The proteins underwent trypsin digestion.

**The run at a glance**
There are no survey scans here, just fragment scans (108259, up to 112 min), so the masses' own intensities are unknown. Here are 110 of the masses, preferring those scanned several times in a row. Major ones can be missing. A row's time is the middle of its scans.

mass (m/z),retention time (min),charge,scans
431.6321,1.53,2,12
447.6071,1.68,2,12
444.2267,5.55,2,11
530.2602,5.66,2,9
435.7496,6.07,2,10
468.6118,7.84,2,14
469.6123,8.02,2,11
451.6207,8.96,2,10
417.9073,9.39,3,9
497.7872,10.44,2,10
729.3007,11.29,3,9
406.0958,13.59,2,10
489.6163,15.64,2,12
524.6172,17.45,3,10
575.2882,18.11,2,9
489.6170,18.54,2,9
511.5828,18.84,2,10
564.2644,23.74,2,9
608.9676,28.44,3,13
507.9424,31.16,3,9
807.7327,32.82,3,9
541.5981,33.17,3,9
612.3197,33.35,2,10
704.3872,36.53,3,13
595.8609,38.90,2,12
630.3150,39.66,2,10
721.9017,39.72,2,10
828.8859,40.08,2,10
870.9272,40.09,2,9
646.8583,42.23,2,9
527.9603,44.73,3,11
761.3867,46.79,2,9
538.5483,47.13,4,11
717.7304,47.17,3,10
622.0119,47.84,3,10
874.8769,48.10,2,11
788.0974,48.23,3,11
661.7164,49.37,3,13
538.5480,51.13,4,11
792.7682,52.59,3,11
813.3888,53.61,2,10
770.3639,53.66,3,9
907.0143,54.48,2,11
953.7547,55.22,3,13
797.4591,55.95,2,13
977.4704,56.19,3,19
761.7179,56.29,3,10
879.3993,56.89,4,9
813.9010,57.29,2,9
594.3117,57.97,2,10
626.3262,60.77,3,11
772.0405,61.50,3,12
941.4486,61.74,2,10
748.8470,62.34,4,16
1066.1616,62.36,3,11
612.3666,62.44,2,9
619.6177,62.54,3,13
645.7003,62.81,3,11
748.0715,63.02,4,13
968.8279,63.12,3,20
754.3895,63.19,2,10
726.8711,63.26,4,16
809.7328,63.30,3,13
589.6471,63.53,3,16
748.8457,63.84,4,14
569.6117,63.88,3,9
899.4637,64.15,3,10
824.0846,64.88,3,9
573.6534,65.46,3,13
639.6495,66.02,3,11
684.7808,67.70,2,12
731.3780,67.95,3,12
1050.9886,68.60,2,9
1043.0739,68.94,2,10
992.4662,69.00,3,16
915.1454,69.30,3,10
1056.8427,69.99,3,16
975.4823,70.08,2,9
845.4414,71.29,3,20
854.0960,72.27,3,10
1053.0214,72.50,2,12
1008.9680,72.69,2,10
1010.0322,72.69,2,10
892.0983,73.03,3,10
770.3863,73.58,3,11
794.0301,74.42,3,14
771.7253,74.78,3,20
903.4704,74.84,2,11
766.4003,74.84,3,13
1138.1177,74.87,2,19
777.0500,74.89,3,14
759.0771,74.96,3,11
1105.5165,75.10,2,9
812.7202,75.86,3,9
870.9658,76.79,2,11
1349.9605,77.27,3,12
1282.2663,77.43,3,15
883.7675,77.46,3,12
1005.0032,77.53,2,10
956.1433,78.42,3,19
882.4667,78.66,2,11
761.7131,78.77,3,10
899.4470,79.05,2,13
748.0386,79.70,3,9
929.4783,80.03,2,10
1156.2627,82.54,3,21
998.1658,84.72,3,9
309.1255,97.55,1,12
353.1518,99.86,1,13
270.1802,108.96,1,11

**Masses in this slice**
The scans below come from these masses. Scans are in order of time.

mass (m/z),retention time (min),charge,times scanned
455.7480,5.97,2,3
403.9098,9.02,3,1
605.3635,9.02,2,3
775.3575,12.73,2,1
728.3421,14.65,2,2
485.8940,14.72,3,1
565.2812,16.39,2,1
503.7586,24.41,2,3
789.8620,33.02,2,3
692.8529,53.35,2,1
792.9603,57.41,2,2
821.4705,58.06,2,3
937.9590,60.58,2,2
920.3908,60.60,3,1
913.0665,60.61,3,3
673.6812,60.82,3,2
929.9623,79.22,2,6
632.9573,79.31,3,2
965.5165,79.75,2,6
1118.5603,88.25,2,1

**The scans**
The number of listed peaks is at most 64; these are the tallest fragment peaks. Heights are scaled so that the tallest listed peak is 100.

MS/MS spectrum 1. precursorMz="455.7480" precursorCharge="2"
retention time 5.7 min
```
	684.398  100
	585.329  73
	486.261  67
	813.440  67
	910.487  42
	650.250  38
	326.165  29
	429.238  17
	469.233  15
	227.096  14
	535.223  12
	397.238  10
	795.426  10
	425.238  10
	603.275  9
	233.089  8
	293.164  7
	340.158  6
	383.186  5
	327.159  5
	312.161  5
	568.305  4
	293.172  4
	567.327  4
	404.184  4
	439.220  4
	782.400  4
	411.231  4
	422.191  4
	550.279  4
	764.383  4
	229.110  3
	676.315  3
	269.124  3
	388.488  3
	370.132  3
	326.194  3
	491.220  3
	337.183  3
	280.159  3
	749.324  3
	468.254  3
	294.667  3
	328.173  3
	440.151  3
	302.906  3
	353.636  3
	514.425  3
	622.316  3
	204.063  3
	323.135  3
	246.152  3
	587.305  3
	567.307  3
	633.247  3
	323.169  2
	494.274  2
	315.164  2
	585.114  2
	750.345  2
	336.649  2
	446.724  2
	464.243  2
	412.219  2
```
Fragment matches:
227.096,b2
293.172,y6^2+
315.164,y3-NH3
326.165,b3
340.158,int. GPNA
397.238,a4
411.231,y4-H2O
412.219,y4-NH3
425.238,b4
429.238,y4
464.243,b5-H2O
469.233,y5-NH3
486.261,y5
568.305,y6-NH3
585.329,y6
676.315,b7-NH3
684.398,y7
764.383,b8
795.426,y8-H2O
813.440,y8
910.487,parent
Leading candidate: PEVVGPNAK, probability 99%

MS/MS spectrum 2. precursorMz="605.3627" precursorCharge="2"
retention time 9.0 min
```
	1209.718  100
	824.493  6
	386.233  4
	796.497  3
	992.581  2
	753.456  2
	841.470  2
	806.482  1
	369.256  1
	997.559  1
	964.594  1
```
Fragment matches:
369.256,b3
386.233,y4
753.456,b7
796.497,a8
806.482,b8-H2O
824.493,b8
841.470,y9
992.581,b10
997.559,y10
1209.718,parent
Leading candidate: IVRPISSAPAAK, probability 90%

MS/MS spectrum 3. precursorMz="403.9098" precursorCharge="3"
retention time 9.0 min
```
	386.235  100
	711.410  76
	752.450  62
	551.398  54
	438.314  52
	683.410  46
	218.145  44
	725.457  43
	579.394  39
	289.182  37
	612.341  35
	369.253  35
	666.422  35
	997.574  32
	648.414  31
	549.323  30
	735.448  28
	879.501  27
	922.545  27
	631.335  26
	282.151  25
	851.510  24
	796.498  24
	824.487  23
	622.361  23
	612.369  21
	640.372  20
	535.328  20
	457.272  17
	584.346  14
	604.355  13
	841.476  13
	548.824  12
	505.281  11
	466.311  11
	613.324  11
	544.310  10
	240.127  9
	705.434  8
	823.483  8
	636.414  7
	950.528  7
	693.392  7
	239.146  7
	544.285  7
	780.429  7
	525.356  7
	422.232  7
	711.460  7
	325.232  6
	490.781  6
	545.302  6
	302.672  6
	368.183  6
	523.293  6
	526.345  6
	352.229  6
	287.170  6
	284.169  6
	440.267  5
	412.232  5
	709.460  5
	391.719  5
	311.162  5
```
Same neutral mass as scan 2, in a different charge state and at about the same time. Shared peaks include scan 2's b3, b8, y4, y9 and y10.
Fragment matches:
218.145,y2
289.182,y3
352.229,b3-NH3
369.253,b3
386.235,y4
412.232,y9-H2O^2+
438.314,a4
457.272,y5
466.311,b4
490.781,y10-NH3^2+
544.310,y6
548.824,y11^2+
551.398,a5
579.394,b5
613.324,y7-H2O
631.335,y7
648.414,b6-H2O
666.422,b6
735.448,b7-H2O
796.498,a8
824.487,b8
841.476,y9
997.574,y10
Leading candidate: IVRPISSAPAAK, probability 99%

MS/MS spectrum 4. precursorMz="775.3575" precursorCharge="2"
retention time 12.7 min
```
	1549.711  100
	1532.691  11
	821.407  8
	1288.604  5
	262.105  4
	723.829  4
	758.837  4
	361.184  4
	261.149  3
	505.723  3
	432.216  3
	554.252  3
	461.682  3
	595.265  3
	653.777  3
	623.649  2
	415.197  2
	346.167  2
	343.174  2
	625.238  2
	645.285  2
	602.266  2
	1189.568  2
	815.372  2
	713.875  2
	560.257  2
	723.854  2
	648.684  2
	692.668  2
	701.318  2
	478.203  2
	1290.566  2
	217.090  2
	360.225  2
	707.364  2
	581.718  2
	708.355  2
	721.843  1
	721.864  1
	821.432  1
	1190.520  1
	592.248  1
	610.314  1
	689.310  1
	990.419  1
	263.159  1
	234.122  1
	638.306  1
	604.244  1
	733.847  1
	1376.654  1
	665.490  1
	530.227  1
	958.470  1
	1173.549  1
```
Fragment matches:
234.122,a2
261.149,y2
343.174,b3-H2O
360.225,y3
361.184,b3
415.197,b4-NH3
432.216,b4
592.248,b5
595.265,y10^2+
610.314,y5
645.285,b11^2+
707.364,y6
821.407,y7
958.470,y8
1190.520,b10
1288.604,y11
1549.711,parent
Leading candidate: NFVAC(cam)HNPSYVNK, probability 99%

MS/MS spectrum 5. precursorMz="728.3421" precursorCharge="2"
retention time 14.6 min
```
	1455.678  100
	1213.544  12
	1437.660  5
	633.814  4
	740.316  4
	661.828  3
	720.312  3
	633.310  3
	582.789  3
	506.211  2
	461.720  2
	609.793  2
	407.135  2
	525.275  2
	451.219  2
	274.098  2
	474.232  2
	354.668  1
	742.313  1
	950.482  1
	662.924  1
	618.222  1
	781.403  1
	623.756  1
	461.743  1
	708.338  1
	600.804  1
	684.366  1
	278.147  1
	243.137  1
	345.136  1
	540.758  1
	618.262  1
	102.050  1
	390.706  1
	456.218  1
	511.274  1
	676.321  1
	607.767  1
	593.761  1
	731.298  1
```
Fragment matches:
274.098,y3-H2O
407.135,y4
451.219,b4-NH3
506.211,y5
525.275,b9^2+
582.789,b10^2+
633.310,b11^2+
633.814,b11^2+ iso1
661.828,b12^2+
740.316,y7
950.482,b8
1213.544,y11
1455.678,parent
Leading candidate: NKPQFTPHVDTGD, probability 99%

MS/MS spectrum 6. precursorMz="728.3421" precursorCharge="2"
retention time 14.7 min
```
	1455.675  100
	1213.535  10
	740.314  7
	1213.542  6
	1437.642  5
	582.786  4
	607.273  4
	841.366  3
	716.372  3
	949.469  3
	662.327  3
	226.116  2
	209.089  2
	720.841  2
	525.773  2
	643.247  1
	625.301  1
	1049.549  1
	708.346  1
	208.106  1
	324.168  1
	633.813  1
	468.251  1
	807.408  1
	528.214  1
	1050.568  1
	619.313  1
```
The same precursor as scan 5 and at about the same time. The peaks in common include scan 5's b10^2+, y7 and y11.
Fragment matches:
226.116,b2-NH3
468.251,b4
582.786,b10^2+
607.273,y11^2+
662.327,y12-H2O^2+
708.346,int. PQFTPH
716.372,b6
740.314,y7
841.366,y8
1049.549,b9
1213.542,y11
1455.675,parent
Leading candidate: NKPQFTPHVDTGD, probability 99%

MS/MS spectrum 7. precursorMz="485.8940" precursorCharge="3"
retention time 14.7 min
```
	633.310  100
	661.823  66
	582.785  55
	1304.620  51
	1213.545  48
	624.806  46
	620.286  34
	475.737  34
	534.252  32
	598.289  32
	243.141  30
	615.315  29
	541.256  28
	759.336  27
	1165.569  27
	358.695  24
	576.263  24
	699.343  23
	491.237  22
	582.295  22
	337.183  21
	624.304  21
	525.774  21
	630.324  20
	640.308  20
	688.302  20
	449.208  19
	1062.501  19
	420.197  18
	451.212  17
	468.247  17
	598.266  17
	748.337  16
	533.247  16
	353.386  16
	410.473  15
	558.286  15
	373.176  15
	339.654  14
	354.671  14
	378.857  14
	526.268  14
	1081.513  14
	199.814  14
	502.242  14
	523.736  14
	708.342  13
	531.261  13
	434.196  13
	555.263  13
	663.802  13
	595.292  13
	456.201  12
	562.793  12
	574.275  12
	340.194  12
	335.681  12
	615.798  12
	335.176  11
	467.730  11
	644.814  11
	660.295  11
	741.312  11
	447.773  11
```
Same neutral mass as scan 5, at another charge and at about the same time. The peaks in common include scan 5's b10^2+, b11^2+, b12^2+ and y11.
Fragment matches:
243.141,b2
340.194,b3
358.695,b6^2+
449.208,int. PHVD
468.247,b4
475.737,b8^2+
574.275,b10-NH3^2+
582.785,b10^2+
598.266,y11-H2O^2+
598.289,b5-NH3
615.315,b5
624.304,b11-H2O^2+
624.806,b11-NH3^2+
633.310,b11^2+
661.823,b12^2+
699.343,b6-NH3
708.342,int. PQFTPH
1213.545,y11
1304.620,b12-H2O
Leading candidate: NKPQFTPHVDTGD, probability 99%

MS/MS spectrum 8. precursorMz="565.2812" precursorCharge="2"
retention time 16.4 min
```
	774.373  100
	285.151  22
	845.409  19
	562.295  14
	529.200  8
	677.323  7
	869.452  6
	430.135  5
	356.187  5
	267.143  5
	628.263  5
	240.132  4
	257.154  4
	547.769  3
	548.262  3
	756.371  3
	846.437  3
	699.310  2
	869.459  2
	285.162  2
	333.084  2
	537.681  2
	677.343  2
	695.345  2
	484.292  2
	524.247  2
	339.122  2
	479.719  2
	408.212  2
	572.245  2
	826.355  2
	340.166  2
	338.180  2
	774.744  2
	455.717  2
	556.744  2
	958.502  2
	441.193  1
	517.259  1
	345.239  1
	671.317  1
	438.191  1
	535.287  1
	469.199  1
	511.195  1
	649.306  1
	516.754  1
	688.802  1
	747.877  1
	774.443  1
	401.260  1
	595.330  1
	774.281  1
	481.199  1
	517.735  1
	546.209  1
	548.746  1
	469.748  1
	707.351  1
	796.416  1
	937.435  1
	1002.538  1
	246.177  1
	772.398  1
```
Fragment matches:
246.177,y2
257.154,a3
267.143,b3-H2O
285.151,b3
333.084,int. DGC(cam)
338.180,b4-H2O
345.239,y3
356.187,b4
430.135,int. PDGC(cam)
529.200,int. PDGC(cam)V
562.295,y5
677.323,y6
756.371,y7-H2O
774.373,y7
845.409,y8
958.502,y9
Leading candidate: GNLAPDGC(cam)VVK, probability 99%

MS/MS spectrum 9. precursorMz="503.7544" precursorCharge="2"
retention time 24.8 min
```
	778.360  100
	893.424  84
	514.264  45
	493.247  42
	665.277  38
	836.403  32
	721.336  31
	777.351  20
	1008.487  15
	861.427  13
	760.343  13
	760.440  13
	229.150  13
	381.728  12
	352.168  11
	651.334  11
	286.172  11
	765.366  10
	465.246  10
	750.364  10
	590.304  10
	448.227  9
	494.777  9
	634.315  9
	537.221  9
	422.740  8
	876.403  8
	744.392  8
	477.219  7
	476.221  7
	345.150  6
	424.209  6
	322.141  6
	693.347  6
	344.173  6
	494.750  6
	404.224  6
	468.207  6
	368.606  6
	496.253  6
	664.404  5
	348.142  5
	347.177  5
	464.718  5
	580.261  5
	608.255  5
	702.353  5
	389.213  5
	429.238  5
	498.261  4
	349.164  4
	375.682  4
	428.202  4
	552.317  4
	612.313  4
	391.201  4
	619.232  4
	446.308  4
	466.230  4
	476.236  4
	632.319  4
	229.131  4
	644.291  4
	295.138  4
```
Fragment matches:
229.150,y2
286.172,y3
352.168,b7-H2O^2+
476.221,b5-NH3
493.247,b5
494.750,parent-H2O^2+
514.264,y5
590.304,b6
693.347,a7
721.336,b7
750.364,a8
760.343,b8-H2O
765.366,y7
778.360,b8
836.403,y8
876.403,y9-NH3
893.424,y9
Leading candidate: LGANHPMGPL, probability 99%

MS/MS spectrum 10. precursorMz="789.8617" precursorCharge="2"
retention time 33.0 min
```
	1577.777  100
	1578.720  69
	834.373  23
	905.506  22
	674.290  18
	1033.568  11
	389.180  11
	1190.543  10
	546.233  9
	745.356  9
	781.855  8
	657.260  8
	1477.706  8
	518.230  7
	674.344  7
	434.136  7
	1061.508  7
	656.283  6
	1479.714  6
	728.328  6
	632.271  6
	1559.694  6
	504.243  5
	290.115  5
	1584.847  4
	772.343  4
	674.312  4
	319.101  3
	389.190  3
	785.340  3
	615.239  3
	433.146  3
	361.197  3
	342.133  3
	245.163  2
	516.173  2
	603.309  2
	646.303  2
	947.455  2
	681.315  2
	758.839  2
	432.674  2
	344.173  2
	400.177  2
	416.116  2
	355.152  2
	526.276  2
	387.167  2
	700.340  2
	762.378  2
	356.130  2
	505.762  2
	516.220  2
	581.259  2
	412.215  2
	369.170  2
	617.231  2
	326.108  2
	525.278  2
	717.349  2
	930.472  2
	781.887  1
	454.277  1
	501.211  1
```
Fragment matches:
290.115,b3
389.190,b4
504.243,y5
518.230,b5
603.309,y6
615.239,b6-NH3
632.271,b6
674.344,y7
728.328,b7-NH3
745.356,b7
834.373,y8
947.455,y9
1061.508,y10
1190.543,y11
1477.706,y14
1578.720,parent
Leading candidate: TMGVENIC(cam)AVDGNAK, probability 99%
Likely also present: TGC(cam)NIQPATAAYLAK, charge 2, m/z 789.89; its peaks: b5 546.233, b6 674.290, y9 905.506, y10 1033.568

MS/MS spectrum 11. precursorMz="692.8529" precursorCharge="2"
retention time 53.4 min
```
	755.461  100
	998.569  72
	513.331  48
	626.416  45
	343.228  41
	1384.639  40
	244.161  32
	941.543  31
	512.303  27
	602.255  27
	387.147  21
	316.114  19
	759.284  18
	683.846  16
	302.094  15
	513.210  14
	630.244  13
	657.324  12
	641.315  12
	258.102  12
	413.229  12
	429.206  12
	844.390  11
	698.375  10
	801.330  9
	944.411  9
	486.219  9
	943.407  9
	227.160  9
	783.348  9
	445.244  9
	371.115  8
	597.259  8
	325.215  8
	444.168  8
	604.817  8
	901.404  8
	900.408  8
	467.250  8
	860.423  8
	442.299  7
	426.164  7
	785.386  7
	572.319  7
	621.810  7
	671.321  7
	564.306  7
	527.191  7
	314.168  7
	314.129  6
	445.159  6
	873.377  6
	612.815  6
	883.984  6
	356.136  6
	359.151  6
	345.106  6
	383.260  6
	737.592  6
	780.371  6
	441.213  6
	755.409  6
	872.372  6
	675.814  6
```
Fragment matches:
244.161,y2
258.102,b3
302.094,int. DEG
314.168,int. EIA
343.228,y3
359.151,a4
383.260,int. IAVV
387.147,b4
426.164,b5-H2O
429.206,int. WEI
442.299,y4
444.168,b5
513.331,y5
564.306,y10^2+
602.255,a6
612.815,y11-H2O^2+
621.810,y11^2+
626.416,y6
630.244,b6
657.324,y12^2+
683.846,parent-H2O^2+
755.461,y7
759.284,b7
872.372,b8
941.543,y8
943.407,b9
944.411,b9 iso1
998.569,y9
Leading candidate: AADEGWEIAVVPK, probability 99%

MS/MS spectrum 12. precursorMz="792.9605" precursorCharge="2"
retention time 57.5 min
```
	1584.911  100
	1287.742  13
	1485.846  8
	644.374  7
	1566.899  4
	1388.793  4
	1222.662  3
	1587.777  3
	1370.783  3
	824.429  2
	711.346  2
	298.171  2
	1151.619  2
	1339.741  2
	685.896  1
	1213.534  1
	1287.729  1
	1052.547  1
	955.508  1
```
Fragment matches:
298.171,b3
644.374,y13^2+
685.896,y14-H2O^2+
955.508,b10
1151.619,b12-H2O
1222.662,b13-H2O
1287.742,y13
1339.741,b14
1370.783,y14-H2O
1388.793,y14
1485.846,y15
1584.911,parent
Leading candidate: VPTPTGSTTILTAVVK, probability 90%

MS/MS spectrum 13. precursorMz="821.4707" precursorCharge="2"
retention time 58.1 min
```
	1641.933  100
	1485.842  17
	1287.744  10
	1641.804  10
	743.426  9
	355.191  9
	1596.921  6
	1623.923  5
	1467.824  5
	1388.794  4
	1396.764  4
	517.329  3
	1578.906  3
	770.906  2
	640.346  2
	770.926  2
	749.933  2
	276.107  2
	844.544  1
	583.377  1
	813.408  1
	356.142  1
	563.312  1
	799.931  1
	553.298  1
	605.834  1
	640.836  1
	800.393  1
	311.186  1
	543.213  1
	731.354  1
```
Fragment matches:
355.191,b3
517.329,y5
553.298,b5
743.426,y15^2+
844.544,y8
1287.744,y13
1388.794,y14
1396.764,b14
1467.824,y15-H2O
1485.842,y15
1641.933,parent
Leading candidate: (cam)-VPTPTGSTTILTAVVK, probability 40%; or none of these, probability 60%

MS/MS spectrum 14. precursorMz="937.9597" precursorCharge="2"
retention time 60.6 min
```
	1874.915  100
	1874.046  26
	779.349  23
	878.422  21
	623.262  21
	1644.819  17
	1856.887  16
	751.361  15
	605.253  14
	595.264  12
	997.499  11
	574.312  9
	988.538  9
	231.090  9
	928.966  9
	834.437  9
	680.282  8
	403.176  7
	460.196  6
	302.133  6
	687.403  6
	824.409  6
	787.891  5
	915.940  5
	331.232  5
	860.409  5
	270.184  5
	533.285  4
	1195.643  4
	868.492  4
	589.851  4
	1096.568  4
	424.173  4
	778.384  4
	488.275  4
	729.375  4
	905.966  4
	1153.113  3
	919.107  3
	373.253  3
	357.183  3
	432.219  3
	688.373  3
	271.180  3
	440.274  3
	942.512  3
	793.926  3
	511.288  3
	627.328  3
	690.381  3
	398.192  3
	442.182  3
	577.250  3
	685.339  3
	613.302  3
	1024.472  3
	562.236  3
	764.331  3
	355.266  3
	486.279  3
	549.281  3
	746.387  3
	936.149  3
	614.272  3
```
Fragment matches:
302.133,b3
331.232,y3
403.176,b4
442.182,b5-H2O
460.196,b5
574.312,y5
595.264,a6
605.253,b6-H2O
623.262,b6
680.282,b7
687.403,y6
751.361,a8
778.384,y14-H2O^2+
779.349,b8
834.437,y7
860.409,b9-H2O
878.422,b9
928.966,parent-H2O^2+
997.499,y8
1096.568,y9
1195.643,y10
1644.819,y15
1874.915,parent
Leading candidate: TEATGYGVVYM(ox)LNEIAK, probability 99%

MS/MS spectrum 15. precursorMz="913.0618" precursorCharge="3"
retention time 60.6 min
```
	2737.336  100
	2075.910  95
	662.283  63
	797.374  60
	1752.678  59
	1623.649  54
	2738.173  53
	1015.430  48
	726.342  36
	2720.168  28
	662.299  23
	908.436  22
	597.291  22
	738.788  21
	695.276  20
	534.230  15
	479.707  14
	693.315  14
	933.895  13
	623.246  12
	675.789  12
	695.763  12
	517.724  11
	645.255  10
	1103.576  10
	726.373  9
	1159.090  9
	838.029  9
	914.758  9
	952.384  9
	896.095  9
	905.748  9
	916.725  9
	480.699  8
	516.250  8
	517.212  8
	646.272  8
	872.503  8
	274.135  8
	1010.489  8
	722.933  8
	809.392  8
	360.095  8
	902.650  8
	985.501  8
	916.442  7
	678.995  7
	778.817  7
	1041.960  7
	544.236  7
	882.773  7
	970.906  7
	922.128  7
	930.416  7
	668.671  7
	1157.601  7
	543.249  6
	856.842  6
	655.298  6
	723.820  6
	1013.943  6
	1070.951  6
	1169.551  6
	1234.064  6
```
Fragment matches:
517.212,b5-NH3
534.230,b5
597.291,y5
623.246,y11^2+
645.255,b6-NH3
662.283,b6
695.276,y13^2+
726.342,y6
738.788,y14^2+
797.374,y7
985.501,b9
1623.649,y15
1752.678,y16
2075.910,y19
Leading candidate: GSQFNQPLLEFSGSC(cam)AGC(cam)AETSYAR, probability 90%

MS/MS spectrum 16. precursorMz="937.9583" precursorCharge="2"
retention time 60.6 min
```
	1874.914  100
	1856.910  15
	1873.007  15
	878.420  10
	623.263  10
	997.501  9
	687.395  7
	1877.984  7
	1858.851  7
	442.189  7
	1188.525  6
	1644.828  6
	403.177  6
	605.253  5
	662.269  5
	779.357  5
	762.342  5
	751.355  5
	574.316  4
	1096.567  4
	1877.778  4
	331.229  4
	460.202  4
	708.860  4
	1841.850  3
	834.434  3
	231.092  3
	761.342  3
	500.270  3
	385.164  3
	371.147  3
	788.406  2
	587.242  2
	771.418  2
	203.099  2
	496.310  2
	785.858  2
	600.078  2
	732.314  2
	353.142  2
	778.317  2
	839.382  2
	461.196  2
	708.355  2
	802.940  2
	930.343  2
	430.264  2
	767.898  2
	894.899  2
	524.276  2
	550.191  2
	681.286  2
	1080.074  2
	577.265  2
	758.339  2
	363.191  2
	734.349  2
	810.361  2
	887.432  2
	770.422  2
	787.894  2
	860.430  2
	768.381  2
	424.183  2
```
Same precursor as scan 14 and at about the same time. The peaks in common include scan 14's b9, y3, y5, y6, y7, y8, y9 and y15.
Fragment matches:
203.099,a2
231.092,b2
331.229,y3
385.164,b4-H2O
403.177,b4
442.189,b5-H2O
460.202,b5
574.316,y5
605.253,b6-H2O
623.263,b6
662.269,b7-H2O
687.395,y6
708.355,y12^2+
751.355,a8
761.342,b8-H2O
779.357,b8
834.434,y7
860.430,b9-H2O
878.420,b9
887.432,y16^2+
997.501,y8
1096.567,y9
1188.525,b11
1644.828,y15
1874.914,parent
Leading candidate: TEATGYGVVYM(ox)LNEIAK, probability 99%

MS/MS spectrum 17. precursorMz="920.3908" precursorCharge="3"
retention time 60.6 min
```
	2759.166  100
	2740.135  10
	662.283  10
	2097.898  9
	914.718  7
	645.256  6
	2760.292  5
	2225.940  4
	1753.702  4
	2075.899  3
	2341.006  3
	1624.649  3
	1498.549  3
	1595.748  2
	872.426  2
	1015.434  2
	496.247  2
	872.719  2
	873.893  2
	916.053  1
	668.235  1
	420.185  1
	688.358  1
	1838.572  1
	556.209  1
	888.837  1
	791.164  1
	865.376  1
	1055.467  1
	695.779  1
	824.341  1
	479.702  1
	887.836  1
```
Fragment matches:
420.185,b4
496.247,y4
645.256,b6-NH3
662.283,b6
872.426,b8
887.836,y16^2+
914.718,parent-NH3^3+
2097.898,y19
2225.940,y20
2759.166,parent
Leading candidate: GSQFNQPLLEFSGSC(cam)AGC(cam)AETSYAR with a sodium ion in place of a proton (+21.982 Da) (unlocalised), probability 40%; or none of these, probability 60%

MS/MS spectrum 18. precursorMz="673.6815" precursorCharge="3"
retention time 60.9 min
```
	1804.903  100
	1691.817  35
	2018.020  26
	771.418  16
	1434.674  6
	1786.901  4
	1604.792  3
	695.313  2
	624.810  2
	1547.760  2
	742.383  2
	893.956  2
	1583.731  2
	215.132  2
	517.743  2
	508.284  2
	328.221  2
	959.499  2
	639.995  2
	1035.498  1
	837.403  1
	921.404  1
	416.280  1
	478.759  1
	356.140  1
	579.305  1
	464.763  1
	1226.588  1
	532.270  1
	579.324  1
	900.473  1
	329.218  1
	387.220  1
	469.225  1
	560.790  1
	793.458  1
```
Fragment matches:
328.221,b3
356.140,int. EPE
416.280,y4
469.225,int. PEEL
478.759,b9^2+
532.270,y9^2+
624.810,b11^2+
639.995,y17^3+
771.418,y7
793.458,b8
837.403,y15-H2O^2+
893.956,y16-H2O^2+
900.473,y8
959.499,y17^2+
1226.588,y10
1434.674,y12
1547.760,y13
1604.792,y14
1691.817,y15
1786.901,y16-H2O
1804.903,y16
Leading candidate: TILSGIHAYYEPEELVGK, probability 99%

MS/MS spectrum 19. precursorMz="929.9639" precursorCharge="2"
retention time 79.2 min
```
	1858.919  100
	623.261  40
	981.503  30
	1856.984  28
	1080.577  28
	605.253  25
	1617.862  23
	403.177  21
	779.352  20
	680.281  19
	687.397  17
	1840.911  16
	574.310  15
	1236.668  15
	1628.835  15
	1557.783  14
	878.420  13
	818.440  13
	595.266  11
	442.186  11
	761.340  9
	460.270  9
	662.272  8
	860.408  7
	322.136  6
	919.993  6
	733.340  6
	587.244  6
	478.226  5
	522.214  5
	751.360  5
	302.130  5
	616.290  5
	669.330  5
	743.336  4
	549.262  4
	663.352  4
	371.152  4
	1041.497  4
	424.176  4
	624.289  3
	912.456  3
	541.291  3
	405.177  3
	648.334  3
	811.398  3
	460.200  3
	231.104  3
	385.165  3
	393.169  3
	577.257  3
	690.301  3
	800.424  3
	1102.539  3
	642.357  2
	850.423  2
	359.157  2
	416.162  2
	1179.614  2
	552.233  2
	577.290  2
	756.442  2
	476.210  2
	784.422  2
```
Compared with scan 16, the neutral mass is about 15.99 Da lighter. The peaks in common include scan 16's b4, b5, b6, b8, b9, y5 and y6. Shifted by that mass: that scan's y7 to 818.440, y8 to 981.503, y9 to 1080.577, y15 to 1628.835.
Fragment matches:
302.130,b3
322.136,int. TGY
385.165,b4-H2O
403.177,b4
442.186,b5-H2O
460.200,b5
460.270,y4
574.310,y5
595.266,a6
605.253,b6-H2O
623.261,b6
662.272,b7-H2O
680.281,b7
687.397,y6
751.360,a8
761.340,b8-H2O
779.352,b8
800.424,y7-H2O
818.440,y7
850.423,a9
860.408,b9-H2O
878.420,b9
981.503,y8
1041.497,b10
1080.577,y9
1179.614,y10
1236.668,y11
1557.783,y14
1628.835,y15
1858.919,parent
Leading candidate: TEATGYGVVYMLNEIAK, probability 99%

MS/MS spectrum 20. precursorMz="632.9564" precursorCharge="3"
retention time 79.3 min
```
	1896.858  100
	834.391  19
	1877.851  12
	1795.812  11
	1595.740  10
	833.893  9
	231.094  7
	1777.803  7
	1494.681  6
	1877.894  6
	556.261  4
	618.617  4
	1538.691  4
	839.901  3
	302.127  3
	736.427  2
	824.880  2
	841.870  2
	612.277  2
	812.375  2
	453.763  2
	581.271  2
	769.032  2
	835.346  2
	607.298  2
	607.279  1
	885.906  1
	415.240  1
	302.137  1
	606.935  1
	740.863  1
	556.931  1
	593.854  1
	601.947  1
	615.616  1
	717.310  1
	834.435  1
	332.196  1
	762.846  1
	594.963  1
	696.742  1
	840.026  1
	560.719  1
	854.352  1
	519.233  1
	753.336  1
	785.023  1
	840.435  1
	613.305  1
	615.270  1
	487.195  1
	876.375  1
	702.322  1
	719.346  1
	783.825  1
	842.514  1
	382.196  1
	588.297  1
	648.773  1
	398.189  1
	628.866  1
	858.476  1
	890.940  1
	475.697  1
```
Fragment matches: none made
Leading candidate: none found

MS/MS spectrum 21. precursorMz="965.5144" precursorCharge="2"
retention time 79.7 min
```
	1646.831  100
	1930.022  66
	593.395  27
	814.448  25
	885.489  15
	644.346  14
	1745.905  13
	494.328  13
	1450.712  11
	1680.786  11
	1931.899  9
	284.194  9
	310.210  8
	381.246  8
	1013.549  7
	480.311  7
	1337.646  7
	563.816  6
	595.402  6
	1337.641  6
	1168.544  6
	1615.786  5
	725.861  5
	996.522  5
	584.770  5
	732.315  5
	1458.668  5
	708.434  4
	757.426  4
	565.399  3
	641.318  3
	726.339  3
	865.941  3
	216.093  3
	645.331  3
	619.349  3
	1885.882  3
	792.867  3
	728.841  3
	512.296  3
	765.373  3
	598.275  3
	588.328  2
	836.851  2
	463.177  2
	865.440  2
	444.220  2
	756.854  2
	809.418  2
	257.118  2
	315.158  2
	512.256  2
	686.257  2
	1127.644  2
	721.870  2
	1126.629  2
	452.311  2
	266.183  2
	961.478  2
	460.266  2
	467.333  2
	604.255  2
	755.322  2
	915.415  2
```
Fragment matches:
266.183,b3-H2O
284.194,b3
310.210,int. LVP
381.246,b4
480.311,b5
565.399,a6
593.395,b6
619.349,y5
725.861,y12^2+
1337.641,y11
1450.712,y12
1646.831,y14
1745.905,y15
1930.022,parent
Leading candidate: ALVPVLPSEEEFPYAIR, probability 90%

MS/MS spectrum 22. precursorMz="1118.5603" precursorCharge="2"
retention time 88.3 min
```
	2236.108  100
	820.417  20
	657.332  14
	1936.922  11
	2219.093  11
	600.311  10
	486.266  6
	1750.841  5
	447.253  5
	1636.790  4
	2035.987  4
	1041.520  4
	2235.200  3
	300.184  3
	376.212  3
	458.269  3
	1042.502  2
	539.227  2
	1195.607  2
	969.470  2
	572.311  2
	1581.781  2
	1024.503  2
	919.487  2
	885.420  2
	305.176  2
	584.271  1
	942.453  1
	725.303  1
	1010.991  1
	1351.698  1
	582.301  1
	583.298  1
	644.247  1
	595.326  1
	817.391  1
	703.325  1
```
Fragment matches:
305.176,y3
376.212,y4
447.253,y5
486.266,b4
582.301,b5-H2O
583.298,b5-NH3
600.311,b5
657.332,b6
820.417,y8
885.420,b8
919.487,y9
942.453,b9
1024.503,b10-NH3
1041.520,b10
1195.607,y11
1351.698,y13
1636.790,y16
1750.841,y17
1936.922,y18
2035.987,y19
2236.108,parent
Leading candidate: TVVWNGPMGVFEVPEFAAGTK, probability 99%

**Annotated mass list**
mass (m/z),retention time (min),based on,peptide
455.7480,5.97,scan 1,PEVVGPNAK
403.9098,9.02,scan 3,IVRPISSAPAAK
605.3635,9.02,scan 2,IVRPISSAPAAK
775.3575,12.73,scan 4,NFVAC(cam)HNPSYVNK
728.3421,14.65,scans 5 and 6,NKPQFTPHVDTGD
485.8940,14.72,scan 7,NKPQFTPHVDTGD
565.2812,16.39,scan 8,GNLAPDGC(cam)VVK
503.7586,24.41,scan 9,LGANHPMGPL
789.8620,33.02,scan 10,TMGVENIC(cam)AVDGNAK
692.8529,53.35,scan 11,AADEGWEIAVVPK
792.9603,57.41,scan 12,VPTPTGSTTILTAVVK
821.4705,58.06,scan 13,(cam)-VPTPTGSTTILTAVVK (only a guess)
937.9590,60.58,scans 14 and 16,TEATGYGVVYM(ox)LNEIAK
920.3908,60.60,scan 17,"GSQFNQPLLEFSGSC(cam)AGC(cam)AETSYAR, carrying a sodium ion in place of a proton (+21.982 Da) at an undetermined site (only a guess)"
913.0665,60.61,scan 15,GSQFNQPLLEFSGSC(cam)AGC(cam)AETSYAR
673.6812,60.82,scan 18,TILSGIHAYYEPEELVGK
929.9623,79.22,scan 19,TEATGYGVVYMLNEIAK
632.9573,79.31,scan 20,not assigned
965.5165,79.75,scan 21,ALVPVLPSEEEFPYAIR
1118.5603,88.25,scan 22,TVVWNGPMGVFEVPEFAAGTK